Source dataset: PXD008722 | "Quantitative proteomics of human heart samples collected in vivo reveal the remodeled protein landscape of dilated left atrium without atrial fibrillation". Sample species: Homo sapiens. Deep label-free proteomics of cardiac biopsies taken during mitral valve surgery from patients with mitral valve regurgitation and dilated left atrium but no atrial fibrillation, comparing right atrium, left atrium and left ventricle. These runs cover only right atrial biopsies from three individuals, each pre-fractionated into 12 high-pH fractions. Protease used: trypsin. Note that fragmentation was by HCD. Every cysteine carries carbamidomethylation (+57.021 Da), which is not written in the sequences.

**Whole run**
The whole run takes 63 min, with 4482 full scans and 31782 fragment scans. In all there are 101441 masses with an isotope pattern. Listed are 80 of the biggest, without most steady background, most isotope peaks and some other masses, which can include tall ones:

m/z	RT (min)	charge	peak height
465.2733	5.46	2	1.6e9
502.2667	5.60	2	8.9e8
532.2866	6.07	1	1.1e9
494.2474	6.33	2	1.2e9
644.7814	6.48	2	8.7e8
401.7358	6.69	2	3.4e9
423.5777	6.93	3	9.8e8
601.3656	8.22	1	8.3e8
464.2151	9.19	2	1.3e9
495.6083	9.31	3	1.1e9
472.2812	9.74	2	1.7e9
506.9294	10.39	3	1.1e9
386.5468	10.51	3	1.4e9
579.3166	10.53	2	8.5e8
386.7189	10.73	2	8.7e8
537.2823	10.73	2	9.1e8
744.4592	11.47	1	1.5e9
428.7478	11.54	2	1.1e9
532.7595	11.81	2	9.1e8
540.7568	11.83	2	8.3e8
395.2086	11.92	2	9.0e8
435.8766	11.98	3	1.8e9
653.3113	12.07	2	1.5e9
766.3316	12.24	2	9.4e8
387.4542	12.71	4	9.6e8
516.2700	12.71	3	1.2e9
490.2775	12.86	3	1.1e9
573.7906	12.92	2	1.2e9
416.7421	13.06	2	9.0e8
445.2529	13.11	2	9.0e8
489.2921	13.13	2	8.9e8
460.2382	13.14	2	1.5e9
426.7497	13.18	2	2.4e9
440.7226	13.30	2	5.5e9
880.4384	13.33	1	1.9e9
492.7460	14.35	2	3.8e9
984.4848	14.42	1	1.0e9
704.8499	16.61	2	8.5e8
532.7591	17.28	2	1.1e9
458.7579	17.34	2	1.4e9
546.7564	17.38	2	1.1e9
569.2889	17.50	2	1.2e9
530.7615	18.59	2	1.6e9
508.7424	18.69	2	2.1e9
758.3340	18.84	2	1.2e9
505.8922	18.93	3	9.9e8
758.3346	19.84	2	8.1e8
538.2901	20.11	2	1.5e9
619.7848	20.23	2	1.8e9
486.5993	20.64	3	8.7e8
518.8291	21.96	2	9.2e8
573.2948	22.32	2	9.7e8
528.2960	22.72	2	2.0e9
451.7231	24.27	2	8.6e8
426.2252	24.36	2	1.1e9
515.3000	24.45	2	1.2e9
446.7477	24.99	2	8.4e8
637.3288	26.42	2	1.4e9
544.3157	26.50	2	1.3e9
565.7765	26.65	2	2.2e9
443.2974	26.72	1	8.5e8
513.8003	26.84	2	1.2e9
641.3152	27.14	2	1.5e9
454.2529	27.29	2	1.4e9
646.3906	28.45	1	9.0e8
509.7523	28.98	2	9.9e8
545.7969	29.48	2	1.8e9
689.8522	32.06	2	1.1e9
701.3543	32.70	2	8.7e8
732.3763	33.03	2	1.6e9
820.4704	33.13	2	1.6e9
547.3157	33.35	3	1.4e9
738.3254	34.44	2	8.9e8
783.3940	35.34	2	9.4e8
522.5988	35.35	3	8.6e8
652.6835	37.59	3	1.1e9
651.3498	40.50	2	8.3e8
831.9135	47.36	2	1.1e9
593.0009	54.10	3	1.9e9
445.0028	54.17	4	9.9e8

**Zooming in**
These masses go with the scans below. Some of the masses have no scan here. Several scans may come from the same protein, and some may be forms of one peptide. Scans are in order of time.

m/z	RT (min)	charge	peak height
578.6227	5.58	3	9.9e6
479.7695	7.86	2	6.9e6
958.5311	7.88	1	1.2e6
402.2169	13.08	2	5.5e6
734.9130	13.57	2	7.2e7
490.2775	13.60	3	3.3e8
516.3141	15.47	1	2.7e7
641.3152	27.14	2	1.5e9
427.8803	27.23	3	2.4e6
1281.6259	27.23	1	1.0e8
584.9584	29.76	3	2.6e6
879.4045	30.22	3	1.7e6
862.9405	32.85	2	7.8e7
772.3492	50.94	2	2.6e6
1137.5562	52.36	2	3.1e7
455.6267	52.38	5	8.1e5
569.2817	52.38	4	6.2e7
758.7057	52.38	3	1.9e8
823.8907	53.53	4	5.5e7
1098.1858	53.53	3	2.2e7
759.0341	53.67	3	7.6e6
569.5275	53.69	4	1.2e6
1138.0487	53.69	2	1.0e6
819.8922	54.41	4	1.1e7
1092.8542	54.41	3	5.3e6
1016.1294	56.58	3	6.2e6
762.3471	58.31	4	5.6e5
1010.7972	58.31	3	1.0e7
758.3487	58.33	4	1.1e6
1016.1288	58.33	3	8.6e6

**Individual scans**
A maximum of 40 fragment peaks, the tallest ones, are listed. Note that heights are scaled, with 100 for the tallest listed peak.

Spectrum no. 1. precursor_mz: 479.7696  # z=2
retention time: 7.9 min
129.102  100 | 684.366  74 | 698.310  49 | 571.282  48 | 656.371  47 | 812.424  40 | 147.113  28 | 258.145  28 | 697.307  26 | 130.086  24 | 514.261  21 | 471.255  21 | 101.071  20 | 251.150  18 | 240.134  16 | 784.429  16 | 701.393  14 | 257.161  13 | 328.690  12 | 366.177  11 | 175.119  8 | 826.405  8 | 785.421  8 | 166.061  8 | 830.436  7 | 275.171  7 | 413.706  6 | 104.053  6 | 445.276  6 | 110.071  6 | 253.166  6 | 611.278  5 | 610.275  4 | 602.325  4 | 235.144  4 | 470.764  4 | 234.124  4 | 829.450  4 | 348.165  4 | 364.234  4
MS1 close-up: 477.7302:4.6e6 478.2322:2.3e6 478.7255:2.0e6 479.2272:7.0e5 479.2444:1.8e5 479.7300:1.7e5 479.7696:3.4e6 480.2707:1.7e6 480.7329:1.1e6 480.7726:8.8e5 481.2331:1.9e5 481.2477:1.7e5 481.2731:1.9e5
Identified fragments: 129.102 y1-18; 684.366 b6; 571.282 b5; 656.371 a6; 812.424 b7; 147.113 y1; 258.145 y2-17; 130.086 y1-17; 514.261 b4; 471.255 p-17(2+); 101.071 Imm-Q; 784.429 a7; 257.161 y2-18; 275.171 y2; 445.276 y4; 253.166 b2-17; 470.764 p-18(2+)
Candidate: LREDGIQK
Reliability: 0.99
Protein: AH receptor-interacting protein (AIP, O00170)

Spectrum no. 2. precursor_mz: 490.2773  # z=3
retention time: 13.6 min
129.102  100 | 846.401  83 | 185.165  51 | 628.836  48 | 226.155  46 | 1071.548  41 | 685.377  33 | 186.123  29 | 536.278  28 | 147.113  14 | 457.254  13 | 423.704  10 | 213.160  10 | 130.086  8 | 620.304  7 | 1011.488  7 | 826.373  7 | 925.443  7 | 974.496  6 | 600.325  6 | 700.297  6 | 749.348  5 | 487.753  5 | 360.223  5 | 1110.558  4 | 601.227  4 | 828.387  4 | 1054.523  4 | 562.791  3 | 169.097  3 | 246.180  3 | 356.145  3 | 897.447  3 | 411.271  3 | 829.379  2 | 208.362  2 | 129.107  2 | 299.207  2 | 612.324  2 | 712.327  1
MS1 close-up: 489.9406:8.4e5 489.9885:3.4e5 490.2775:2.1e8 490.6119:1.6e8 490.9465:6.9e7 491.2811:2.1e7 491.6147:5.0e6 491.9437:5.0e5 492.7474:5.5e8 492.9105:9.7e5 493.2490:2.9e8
Identified fragments: 129.102 y1-18; 846.401 y7; 185.165 a2; 628.836 y11(2+); 226.155 int(KP); 1071.548 y9; 685.377 y12(2+); 186.123 int(GK); 536.278 y9(2+); 147.113 y1; 457.254 y12(3+); 423.704 y7(2+); 213.160 b2; 130.086 y1-17; 620.304 y5; 974.496 y8; 600.325 y10(2+); 700.297 int(PEEMNV); 749.348 y6; 487.753 y8(2+); 360.223 y3; 601.227 int(PEEMN); 828.387 y7-18; 1054.523 y9-17; 246.180 y2; 356.145 int(PEE); 411.271 int(GKPK); 829.379 y7-17; 299.207 int(LGK); 612.324 b11(2+); 712.327 int(PKPEEM)
Candidate: VLGKPKPEEMNVK
Reliability: 0.99
Protein: Myosin light chain 4 (MYL4, P12829)

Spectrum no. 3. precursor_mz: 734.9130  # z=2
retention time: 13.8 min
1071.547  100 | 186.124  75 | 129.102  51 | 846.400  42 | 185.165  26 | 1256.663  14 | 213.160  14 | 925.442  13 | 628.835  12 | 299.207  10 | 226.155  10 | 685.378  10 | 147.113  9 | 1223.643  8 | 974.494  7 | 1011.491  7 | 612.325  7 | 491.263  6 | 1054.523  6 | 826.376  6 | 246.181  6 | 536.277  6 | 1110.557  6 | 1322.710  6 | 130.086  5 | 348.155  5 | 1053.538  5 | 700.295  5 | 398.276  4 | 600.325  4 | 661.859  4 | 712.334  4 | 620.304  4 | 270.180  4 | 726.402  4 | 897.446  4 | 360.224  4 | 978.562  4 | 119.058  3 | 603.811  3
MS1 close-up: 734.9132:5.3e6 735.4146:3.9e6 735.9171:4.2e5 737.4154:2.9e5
The same neutral mass as scan 2, in a different charge state and at about the same time. The peaks in common include that scan's y5, y7, y8, y9, y9(2+), y10(2+), y11(2+) and y12(2+).
Identified fragments: 1071.547 y9; 186.124 int(GK); 129.102 y1-18; 846.400 y7; 185.165 a2; 1256.663 y11; 213.160 b2; 628.835 y11(2+); 299.207 int(LGK); 226.155 int(KP); 685.378 y12(2+); 147.113 y1; 1223.643 b11; 974.494 y8; 612.325 b11(2+); 491.263 y4; 1054.523 y9-17; 246.181 y2; 536.277 y9(2+); 1322.710 b12; 130.086 y1-17; 1053.538 y9-18; 700.295 int(PEEMNV); 398.276 b4; 600.325 y10(2+); 661.859 b12(2+); 712.334 int(PKPEEM); 620.304 y5; 270.180 b3; 726.402 p-17(2+); 360.224 y3; 978.562 b9; 603.811 b11-17(2+)
Candidate: VLGKPKPEEMNVK
Reliability: 0.99
Protein: Myosin light chain 4 (MYL4, P12829)

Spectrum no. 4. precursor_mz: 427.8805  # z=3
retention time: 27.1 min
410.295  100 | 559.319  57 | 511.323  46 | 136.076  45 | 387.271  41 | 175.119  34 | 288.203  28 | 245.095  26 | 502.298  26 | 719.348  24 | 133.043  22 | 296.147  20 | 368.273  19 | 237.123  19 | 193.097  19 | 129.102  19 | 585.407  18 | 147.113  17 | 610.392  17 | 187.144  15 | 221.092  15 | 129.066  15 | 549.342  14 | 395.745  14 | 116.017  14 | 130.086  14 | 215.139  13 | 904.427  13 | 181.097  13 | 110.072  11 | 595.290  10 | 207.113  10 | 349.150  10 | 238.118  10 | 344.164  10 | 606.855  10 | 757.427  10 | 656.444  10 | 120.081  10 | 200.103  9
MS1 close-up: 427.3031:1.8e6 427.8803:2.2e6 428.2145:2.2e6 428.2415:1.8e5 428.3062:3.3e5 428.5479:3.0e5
Identified fragments: 559.319 y5; 136.076 Imm-Y; 387.271 y3; 175.119 y1; 288.203 y2; 502.298 y4; 719.348 y6; 133.043 Imm-C(cam); 187.144 a2; 215.139 b2; 904.427 y8; 349.150 int(YGQ)
Candidate: ITYGQCGDVLR
Reliability: 0.99
Protein: Myosin light chain 4 (MYL4, P12829) (or a close relative)

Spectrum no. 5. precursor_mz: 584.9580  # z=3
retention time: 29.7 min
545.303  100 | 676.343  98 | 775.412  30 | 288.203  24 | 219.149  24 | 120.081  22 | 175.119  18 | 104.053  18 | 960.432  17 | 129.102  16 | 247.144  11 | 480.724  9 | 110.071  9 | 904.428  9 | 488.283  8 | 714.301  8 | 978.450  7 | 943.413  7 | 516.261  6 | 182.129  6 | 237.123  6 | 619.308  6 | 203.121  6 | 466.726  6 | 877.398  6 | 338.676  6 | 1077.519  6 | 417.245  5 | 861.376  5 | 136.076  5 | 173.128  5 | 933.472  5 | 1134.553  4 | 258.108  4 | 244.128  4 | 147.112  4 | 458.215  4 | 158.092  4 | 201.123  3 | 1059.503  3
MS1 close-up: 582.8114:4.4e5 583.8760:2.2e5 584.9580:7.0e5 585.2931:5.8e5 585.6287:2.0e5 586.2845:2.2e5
Identified fragments: 545.303 y5; 676.343 y6; 775.412 y7; 288.203 y2; 219.149 a2; 120.081 Imm-F; 175.119 y1; 104.053 Imm-M; 960.432 b9-18; 247.144 b2; 480.724 b9-18(2+); 488.283 y4; 978.450 b9; 237.123 b4-17(2+); 619.308 b5; 877.398 b8; 338.676 y6(2+); 1077.519 b10; 417.245 y3; 173.128 int(TV-28); 933.472 y9; 1134.553 y11; 258.108 int(GAE); 244.128 int(DK); 158.092 y1-17; 201.123 int(TV); 1059.503 b10-18
Candidate: VFDKESNGTVMGAELR
Reliability: 0.99
Protein: Myosin light chain 4 (MYL4, P12829)

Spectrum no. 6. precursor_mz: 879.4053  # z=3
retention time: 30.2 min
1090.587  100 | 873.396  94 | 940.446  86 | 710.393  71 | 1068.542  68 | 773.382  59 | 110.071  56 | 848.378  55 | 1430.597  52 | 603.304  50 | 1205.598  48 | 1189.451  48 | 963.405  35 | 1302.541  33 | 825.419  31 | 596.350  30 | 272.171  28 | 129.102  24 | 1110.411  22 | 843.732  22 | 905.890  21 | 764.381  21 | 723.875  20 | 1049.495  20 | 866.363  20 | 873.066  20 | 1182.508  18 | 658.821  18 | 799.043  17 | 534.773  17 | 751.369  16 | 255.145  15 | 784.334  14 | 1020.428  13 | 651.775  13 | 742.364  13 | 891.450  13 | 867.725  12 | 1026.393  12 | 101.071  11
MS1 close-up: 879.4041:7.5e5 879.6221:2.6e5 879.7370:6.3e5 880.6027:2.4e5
Identified fragments: nothing assigned
Candidate: no confident match

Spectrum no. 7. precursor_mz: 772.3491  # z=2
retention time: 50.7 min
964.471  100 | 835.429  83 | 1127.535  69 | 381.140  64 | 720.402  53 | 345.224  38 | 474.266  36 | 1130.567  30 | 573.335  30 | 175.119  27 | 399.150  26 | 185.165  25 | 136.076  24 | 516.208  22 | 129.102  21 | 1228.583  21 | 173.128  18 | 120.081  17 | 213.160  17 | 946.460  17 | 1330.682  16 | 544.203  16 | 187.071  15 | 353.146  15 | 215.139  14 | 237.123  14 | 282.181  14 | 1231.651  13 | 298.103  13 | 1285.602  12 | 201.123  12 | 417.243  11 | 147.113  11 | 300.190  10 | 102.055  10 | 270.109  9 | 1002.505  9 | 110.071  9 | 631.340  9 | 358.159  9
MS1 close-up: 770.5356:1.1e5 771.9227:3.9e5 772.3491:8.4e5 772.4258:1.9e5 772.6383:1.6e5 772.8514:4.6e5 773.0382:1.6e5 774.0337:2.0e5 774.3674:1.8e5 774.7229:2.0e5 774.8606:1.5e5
Identified fragments: 964.471 y8; 835.429 y7; 1127.535 y9; 720.402 y6; 345.224 y3; 474.266 y4; 573.335 y5; 175.119 y1; 399.150 b4-18; 136.076 Imm-Y; 1228.583 y10; 120.081 Imm-F; 946.460 y8-18; 187.071 int(Q[Deamidated]G); 298.103 b3-18; 1285.602 y11; 102.055 a1
Candidate: EQ[Deamidated]GTYEDFVEGLR
Reliability: 0.98
Protein: Myosin light chain 4 (MYL4, P12829)

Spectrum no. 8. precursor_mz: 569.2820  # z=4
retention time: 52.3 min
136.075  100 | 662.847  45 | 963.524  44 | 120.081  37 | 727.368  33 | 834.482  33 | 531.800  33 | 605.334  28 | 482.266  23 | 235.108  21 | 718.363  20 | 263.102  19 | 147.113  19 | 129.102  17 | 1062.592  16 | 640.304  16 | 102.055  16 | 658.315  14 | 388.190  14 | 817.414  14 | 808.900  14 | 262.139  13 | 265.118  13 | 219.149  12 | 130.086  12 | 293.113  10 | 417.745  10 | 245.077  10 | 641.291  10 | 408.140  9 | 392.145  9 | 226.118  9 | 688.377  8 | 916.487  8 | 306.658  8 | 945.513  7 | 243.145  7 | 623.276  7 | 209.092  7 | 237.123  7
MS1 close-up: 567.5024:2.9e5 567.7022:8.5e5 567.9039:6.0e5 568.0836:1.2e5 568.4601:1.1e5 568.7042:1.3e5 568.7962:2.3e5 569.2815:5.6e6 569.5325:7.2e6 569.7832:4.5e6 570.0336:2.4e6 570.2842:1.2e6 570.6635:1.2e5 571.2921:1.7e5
Identified fragments: 136.075 Imm-Y; 662.847 y11(2+); 963.524 y8; 120.081 Imm-F; 727.368 y12(2+); 834.482 y7; 531.800 y9(2+); 605.334 y10(2+); 482.266 y8(2+); 235.108 int(DF-28); 718.363 y12-18(2+); 263.102 int(DF); 147.113 y1; 129.102 y1-18; 1062.592 y9; 640.304 b6-18; 102.055 Imm-E; 658.315 b6; 808.900 y13(2+); 262.139 y2; 265.118 int(TY); 130.086 y1-17; 293.113 int(YE); 417.745 y7(2+); 245.077 int(ED); 641.291 b6-17; 408.140 int(YED); 392.145 int(EDF); 226.118 b2-17; 945.513 y8-18; 243.145 b2; 237.123 int(TY-28)
Candidate: NKEQGTYEDFVEGLRVFDK
Reliability: 0.99
Protein: Myosin light chain 4 (MYL4, P12829)

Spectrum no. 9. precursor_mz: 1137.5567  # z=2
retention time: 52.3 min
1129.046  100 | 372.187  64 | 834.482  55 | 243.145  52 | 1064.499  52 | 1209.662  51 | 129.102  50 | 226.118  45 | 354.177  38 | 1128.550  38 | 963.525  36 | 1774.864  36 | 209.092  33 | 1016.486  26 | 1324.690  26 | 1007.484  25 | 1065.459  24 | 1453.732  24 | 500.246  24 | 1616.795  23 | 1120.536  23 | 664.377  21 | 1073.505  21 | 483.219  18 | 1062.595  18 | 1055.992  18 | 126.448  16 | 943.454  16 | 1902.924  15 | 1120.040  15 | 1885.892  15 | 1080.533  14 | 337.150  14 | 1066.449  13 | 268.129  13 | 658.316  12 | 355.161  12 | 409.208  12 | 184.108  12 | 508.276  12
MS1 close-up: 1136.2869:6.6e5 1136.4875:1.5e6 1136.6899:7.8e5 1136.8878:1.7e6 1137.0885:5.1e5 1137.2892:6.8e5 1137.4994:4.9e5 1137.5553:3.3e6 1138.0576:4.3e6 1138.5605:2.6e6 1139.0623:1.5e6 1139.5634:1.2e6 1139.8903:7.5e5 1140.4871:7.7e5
The same neutral mass as scan 8, in a different charge state and at about the same time. The peaks in common include that scan's b2, b6, y7, y8 and y9.
Identified fragments: 1129.046 p-17(2+); 372.187 b3; 834.482 y7; 243.145 b2; 1064.499 b18(2+); 1209.662 y10; 129.102 y1-18; 226.118 b2-17; 354.177 b3-18; 1128.550 p-18(2+); 963.525 y8; 1774.864 y15; 1016.486 y17(2+); 1324.690 y11; 1007.484 y17-18(2+); 1453.732 y12; 500.246 b4; 1616.795 y13; 664.377 y5; 483.219 b4-17; 1062.595 y9; 1055.992 b18-17(2+); 943.454 y16-17(2+); 1902.924 y16; 1885.892 y16-17; 1080.533 y18(2+); 658.316 b6; 355.161 b3-17; 409.208 y3; 508.276 y4
Candidate: NKEQGTYEDFVEGLRVFDK
Reliability: 0.99
Protein: Myosin light chain 4 (MYL4, P12829)

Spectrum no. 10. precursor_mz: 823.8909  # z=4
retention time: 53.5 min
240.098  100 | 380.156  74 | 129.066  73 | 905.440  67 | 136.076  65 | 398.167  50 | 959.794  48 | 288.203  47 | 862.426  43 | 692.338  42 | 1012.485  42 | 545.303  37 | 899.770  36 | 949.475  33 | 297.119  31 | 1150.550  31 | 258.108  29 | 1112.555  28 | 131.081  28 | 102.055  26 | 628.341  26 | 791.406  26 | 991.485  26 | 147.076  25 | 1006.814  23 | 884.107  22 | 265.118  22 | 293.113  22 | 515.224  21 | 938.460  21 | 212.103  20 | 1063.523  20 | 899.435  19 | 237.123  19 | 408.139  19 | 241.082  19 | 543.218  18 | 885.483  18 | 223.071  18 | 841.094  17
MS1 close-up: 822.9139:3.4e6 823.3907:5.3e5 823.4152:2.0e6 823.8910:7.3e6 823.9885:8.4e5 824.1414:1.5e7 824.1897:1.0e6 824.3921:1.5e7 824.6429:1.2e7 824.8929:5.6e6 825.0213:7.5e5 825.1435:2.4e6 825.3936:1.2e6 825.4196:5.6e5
Identified fragments: 240.098 b2-18; 129.066 int(GA); 905.440 y24(3+); 136.076 Imm-Y; 398.167 b4-18; 959.794 y25(3+); 288.203 y2; 862.426 y23(3+); 692.338 y6; 1012.485 y27(3+); 545.303 y5; 949.475 y9; 297.119 b3-18; 1150.550 y11; 258.108 b2; 1112.555 y20(2+); 102.055 a1; 628.341 y6-64; 791.406 y7; 265.118 int(TY); 293.113 int(YE); 1063.523 y10; 237.123 int(TY-28); 408.139 int(YED); 241.082 b2-17; 885.483 y9-64
Candidate: EQGTYEDFVEGLRVFDKESNGTVM[Oxidation]GAELR
Reliability: 0.90
Protein: Myosin light chain 4 (MYL4, P12829)

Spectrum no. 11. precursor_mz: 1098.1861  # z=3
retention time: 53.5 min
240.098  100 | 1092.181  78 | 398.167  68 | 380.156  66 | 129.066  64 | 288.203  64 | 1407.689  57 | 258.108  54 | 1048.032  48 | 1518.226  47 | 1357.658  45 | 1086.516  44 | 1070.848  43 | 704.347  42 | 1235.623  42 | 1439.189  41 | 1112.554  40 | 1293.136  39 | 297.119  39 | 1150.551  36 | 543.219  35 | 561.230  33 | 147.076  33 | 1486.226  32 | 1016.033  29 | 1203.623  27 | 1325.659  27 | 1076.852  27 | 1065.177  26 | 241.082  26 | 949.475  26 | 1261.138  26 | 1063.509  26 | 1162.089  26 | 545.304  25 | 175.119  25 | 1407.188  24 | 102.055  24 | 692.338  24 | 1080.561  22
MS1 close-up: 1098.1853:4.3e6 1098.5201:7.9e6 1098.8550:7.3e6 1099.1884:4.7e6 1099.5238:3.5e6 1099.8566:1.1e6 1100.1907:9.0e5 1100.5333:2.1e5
Same neutral mass as scan 10, in a different charge state and at about the same time. Recurring here: that scan's b2, y2, y5, y6, y9, y11 and y20(2+).
Identified fragments: 240.098 b2-18; 1092.181 p-18(3+); 398.167 b4-18; 129.066 int(GA); 288.203 y2; 1407.689 y13; 258.108 b2; 1048.032 y19(2+); 1518.226 y27(2+); 1357.658 y24(2+); 704.347 y13(2+); 1235.623 y22(2+); 1439.189 y25(2+); 1112.554 y20(2+); 1293.136 y23(2+); 297.119 b3-18; 1150.551 y11; 561.230 b5-18; 1486.226 y27-64(2+); 1016.033 y19-64(2+); 1203.623 y22-64(2+); 1325.659 y24-64(2+); 1076.852 p-64(3+); 241.082 b2-17; 949.475 y9; 1261.138 y23-64(2+); 1162.089 y21(2+); 545.304 y5; 175.119 y1; 1407.188 y25-64(2+); 102.055 a1; 692.338 y6; 1080.561 y20-64(2+)
Candidate: EQGTYEDFVEGLRVFDKESNGTVM[Oxidation]GAELR
Reliability: 0.99
Protein: Myosin light chain 4 (MYL4, P12829)

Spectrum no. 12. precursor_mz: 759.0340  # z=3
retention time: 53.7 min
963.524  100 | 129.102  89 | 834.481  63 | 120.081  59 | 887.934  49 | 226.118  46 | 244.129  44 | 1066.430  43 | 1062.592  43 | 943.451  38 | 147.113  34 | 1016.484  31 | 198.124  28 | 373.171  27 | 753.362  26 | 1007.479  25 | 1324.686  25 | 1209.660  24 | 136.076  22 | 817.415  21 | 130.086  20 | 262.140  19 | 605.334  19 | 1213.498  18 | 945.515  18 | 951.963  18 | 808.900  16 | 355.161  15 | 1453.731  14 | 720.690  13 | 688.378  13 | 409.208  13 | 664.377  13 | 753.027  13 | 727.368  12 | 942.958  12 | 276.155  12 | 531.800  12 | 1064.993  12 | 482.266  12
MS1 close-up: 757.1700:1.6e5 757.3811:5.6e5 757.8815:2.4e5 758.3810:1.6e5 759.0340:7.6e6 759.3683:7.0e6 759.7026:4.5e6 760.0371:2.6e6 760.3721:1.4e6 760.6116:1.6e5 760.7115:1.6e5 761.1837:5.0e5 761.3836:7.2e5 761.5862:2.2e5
Compared with scan 8, the neutral mass is about 0.98 Da heavier. The peaks in common include that scan's y7, y8, y8(2+), y9, y9(2+), y10(2+), y12(2+) and y13(2+). Moved by the same mass: scan 8's b2 to 244.129.
Identified fragments: 963.524 y8; 129.102 y1-18; 834.481 y7; 120.081 Imm-F; 887.934 y15(2+); 226.118 b2-18; 244.129 b2; 1066.430 b9; 1062.592 y9; 943.451 y16-17(2+); 147.113 y1; 1016.484 y17(2+); 373.171 b3; 753.362 p-17(3+); 1007.479 b17(2+); 1324.686 y11; 1209.660 y10; 136.076 Imm-Y; 130.086 y1-17; 262.140 y2; 605.334 y10(2+); 1213.498 b10; 945.515 y8-18; 951.963 y16(2+); 808.900 y13(2+); 355.161 b3-18; 1453.731 y12; 720.690 y18(3+); 409.208 y3; 664.377 y5; 753.027 p-18(3+); 727.368 y12(2+); 942.958 y16-18(2+); 531.800 y9(2+); 1064.993 b18(2+); 482.266 y8(2+)
Candidate: N[Deamidated]KEQGTYEDFVEGLRVFDK
Reliability: 0.99
Protein: Myosin light chain 4 (MYL4, P12829)

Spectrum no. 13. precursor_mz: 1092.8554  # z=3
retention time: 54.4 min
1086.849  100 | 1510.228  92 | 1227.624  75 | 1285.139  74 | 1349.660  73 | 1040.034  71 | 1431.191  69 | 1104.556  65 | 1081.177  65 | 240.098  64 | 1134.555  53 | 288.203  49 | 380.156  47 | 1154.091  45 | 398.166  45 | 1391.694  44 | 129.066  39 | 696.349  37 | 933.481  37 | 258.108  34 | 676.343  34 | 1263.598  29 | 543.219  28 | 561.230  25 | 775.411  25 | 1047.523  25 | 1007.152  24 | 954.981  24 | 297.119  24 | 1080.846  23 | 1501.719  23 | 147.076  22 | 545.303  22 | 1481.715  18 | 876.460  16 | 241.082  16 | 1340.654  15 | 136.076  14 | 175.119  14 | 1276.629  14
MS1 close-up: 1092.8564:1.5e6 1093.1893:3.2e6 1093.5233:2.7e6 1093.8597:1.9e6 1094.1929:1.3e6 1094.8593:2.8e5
Compared with scan 10, the neutral mass is about 15.99 Da lighter. Shared peaks include scan 10's b2, y2 and y5. Shifted by that mass: scan 10's y6 to 676.343, y7 to 775.411, y9 to 933.481, y10 to 1047.523, y11 to 1134.555.
Identified fragments: 1086.849 p-18(3+); 1510.228 y27(2+); 1227.624 y22(2+); 1285.139 y23(2+); 1349.660 y24(2+); 1040.034 y19(2+); 1431.191 y25(2+); 1104.556 y20(2+); 240.098 b2-18; 1134.555 y11; 288.203 y2; 1154.091 y21(2+); 398.166 b4-18; 1391.694 y13; 129.066 int(GA); 696.349 y13(2+); 933.481 y9; 258.108 b2; 676.343 y6; 1263.598 y12; 561.230 b5-18; 775.411 y7; 1047.523 y10; 1007.152 y27(3+); 954.981 y17(2+); 297.119 b3-18; 1501.719 y27-17(2+); 545.303 y5; 1481.715 y26(2+); 876.460 y8; 241.082 b2-17; 1340.654 y24-18(2+); 136.076 Imm-Y; 175.119 y1; 1276.629 y23-17(2+)
Candidate: EQGTYEDFVEGLRVFDKESNGTVMGAELR
Reliability: 0.99
Protein: Myosin light chain 4 (MYL4, P12829)

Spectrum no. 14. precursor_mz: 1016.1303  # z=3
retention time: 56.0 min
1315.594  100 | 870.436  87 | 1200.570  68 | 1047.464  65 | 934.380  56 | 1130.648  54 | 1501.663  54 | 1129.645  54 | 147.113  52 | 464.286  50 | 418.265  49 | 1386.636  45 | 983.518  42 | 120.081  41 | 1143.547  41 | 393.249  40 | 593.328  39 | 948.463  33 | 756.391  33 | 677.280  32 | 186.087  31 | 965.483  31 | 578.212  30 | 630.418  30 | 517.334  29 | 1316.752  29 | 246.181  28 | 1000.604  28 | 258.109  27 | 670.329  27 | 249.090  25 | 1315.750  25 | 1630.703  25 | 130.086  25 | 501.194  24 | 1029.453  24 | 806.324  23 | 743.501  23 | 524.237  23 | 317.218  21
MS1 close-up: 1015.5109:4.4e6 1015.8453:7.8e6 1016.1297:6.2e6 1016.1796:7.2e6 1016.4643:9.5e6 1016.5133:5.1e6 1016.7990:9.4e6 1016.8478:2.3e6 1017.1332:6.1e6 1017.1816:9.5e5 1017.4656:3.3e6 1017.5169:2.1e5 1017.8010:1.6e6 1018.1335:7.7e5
Identified fragments: 1315.594 y11; 870.436 y7; 1200.570 y10; 1047.464 b9; 934.380 b8; 1501.663 y13; 147.113 y1; 464.286 y4; 1386.636 y12; 983.518 y8; 120.081 Imm-F; 1143.547 y9; 393.249 y3; 593.328 y5; 756.391 y6; 677.280 b6; 186.087 int(GQ); 578.212 b5; 246.181 y2; 258.109 int(EQ); 249.090 b2; 1630.703 y14; 130.086 y1-17; 1029.453 b9-18; 806.324 b7
Candidate: M[Oxidation]TEAEVEQLLAGQEDAN[Deamidated]GCINYEAFVK
Reliability: 0.99
Protein: Myosin light chain 4 (MYL4, P12829)

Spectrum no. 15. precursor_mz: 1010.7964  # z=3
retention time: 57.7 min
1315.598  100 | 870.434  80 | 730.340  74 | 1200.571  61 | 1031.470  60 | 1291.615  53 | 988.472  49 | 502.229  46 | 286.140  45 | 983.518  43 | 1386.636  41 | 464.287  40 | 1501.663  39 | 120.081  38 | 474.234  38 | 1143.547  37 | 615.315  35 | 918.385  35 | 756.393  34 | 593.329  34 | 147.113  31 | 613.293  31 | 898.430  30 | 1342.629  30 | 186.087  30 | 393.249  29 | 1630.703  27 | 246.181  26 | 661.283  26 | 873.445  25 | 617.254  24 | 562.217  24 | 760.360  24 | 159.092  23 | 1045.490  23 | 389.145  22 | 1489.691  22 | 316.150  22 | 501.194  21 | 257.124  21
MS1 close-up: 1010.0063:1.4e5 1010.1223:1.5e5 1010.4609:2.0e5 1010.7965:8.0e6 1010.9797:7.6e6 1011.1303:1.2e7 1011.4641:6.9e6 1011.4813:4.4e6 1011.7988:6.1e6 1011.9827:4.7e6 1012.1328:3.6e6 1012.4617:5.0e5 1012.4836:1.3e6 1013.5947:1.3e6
Against scan 14, the neutral mass is about 16.00 Da lighter. The peaks in common include scan 14's y7, y8, y9, y10, y11, y12, y13 and y14. Shifted by that mass: that scan's b5 to 562.217, b6 to 661.283, b8 to 918.385, b9 to 1031.470.
Identified fragments: 1315.598 y11; 870.434 y7; 1200.571 y10; 1031.470 b9; 983.518 y8; 1386.636 y12; 464.287 y4; 1501.663 y13; 120.081 Imm-F; 1143.547 y9; 918.385 b8; 756.393 y6; 593.329 y5; 147.113 y1; 186.087 int(GQ); 393.249 y3; 1630.703 y14; 246.181 y2; 661.283 b6; 562.217 b5; 257.124 int(AGQ)
Candidate: MTEAEVEQLLAGQEDAN[Deamidated]GCINYEAFVK
Reliability: 0.99
Protein: Myosin light chain 4 (MYL4, P12829)

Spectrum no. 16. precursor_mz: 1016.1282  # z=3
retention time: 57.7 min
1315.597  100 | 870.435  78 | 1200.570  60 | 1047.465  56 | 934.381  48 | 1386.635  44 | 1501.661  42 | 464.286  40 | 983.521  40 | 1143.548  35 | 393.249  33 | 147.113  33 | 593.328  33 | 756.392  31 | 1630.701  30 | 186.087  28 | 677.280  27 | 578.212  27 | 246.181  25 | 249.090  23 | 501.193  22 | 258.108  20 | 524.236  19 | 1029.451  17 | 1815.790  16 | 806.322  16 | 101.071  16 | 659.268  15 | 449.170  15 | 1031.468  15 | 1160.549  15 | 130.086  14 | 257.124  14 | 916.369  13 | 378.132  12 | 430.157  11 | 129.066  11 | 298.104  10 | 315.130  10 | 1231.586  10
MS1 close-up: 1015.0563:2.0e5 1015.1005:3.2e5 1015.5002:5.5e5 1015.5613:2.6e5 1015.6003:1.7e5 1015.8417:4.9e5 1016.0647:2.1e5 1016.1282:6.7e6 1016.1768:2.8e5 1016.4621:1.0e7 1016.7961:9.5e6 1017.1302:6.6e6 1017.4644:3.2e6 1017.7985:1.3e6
Same precursor as scan 14, but 2 min later. Recurring here: that scan's y7, y8, y9, y10, y11, y12, y13 and y14.
Identified fragments: 1315.597 y11; 870.435 y7; 1200.570 y10; 1047.465 b9; 934.381 b8; 1386.635 y12; 1501.661 y13; 464.286 y4; 983.521 y8; 1143.548 y9; 393.249 y3; 147.113 y1; 593.328 y5; 756.392 y6; 1630.701 y14; 186.087 int(GQ); 677.280 b6; 578.212 b5; 246.181 y2; 249.090 b2; 258.108 int(EQ); 1029.451 b9-18; 1815.790 y16; 806.322 b7; 101.071 Imm-Q; 659.268 b6-18; 449.170 b4; 1160.549 b10; 130.086 y1-17; 257.124 int(AGQ); 916.369 b8-18; 378.132 b3; 430.157 int(GQED); 129.066 int(AG); 315.130 int(GQE); 1231.586 b11
Candidate: M[Oxidation]TEAEVEQLLAGQEDAN[Deamidated]GCINYEAFVK
Reliability: 0.99
Protein: Myosin light chain 4 (MYL4, P12829)

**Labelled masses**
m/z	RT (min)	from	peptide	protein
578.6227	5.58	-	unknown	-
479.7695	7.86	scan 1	LREDGIQK	AIP
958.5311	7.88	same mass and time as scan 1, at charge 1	LREDGIQK	AIP
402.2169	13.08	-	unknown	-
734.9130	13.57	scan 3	VLGKPKPEEMNVK	MYL4
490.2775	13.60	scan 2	VLGKPKPEEMNVK	MYL4
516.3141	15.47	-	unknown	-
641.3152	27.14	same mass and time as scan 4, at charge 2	ITYGQCGDVLR	MYL4 (or a close relative)
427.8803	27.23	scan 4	ITYGQCGDVLR	MYL4 (or a close relative)
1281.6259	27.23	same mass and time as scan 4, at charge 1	ITYGQCGDVLR	MYL4 (or a close relative)
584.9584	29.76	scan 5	VFDKESNGTVMGAELR	MYL4
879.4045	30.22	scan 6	unknown	-
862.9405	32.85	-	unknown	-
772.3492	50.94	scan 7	EQ[Deamidated]GTYEDFVEGLR	MYL4
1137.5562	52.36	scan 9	NKEQGTYEDFVEGLRVFDK	MYL4
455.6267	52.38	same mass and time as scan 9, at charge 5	NKEQGTYEDFVEGLRVFDK	MYL4
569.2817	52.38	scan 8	NKEQGTYEDFVEGLRVFDK	MYL4
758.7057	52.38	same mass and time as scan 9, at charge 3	NKEQGTYEDFVEGLRVFDK	MYL4
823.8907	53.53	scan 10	EQGTYEDFVEGLRVFDKESNGTVM[Oxidation]GAELR	MYL4
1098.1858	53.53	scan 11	EQGTYEDFVEGLRVFDKESNGTVM[Oxidation]GAELR	MYL4
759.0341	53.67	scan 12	N[Deamidated]KEQGTYEDFVEGLRVFDK	MYL4
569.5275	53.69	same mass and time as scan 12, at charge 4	N[Deamidated]KEQGTYEDFVEGLRVFDK	MYL4
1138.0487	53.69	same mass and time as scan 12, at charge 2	N[Deamidated]KEQGTYEDFVEGLRVFDK	MYL4
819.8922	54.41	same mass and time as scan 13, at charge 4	EQGTYEDFVEGLRVFDKESNGTVMGAELR	MYL4
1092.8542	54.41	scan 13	EQGTYEDFVEGLRVFDKESNGTVMGAELR	MYL4
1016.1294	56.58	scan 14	M[Oxidation]TEAEVEQLLAGQEDAN[Deamidated]GCINYEAFVK	MYL4
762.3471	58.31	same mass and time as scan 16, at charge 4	M[Oxidation]TEAEVEQLLAGQEDAN[Deamidated]GCINYEAFVK	MYL4
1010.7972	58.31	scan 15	MTEAEVEQLLAGQEDAN[Deamidated]GCINYEAFVK	MYL4
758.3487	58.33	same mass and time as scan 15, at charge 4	MTEAEVEQLLAGQEDAN[Deamidated]GCINYEAFVK	MYL4
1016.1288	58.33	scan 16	M[Oxidation]TEAEVEQLLAGQEDAN[Deamidated]GCINYEAFVK	MYL4

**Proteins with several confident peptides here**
- Scans 2, 3, 4, 5, 7, 8, 9, 10, 11, 12, 13, 14, 15 and 16: 7 peptides of Myosin light chain 4 (MYL4, P12829). These scans cover residues 73-83, 97-109, 126-156 and 166-192 of its 197 residues. 1 of the peptides could also come from a close relative.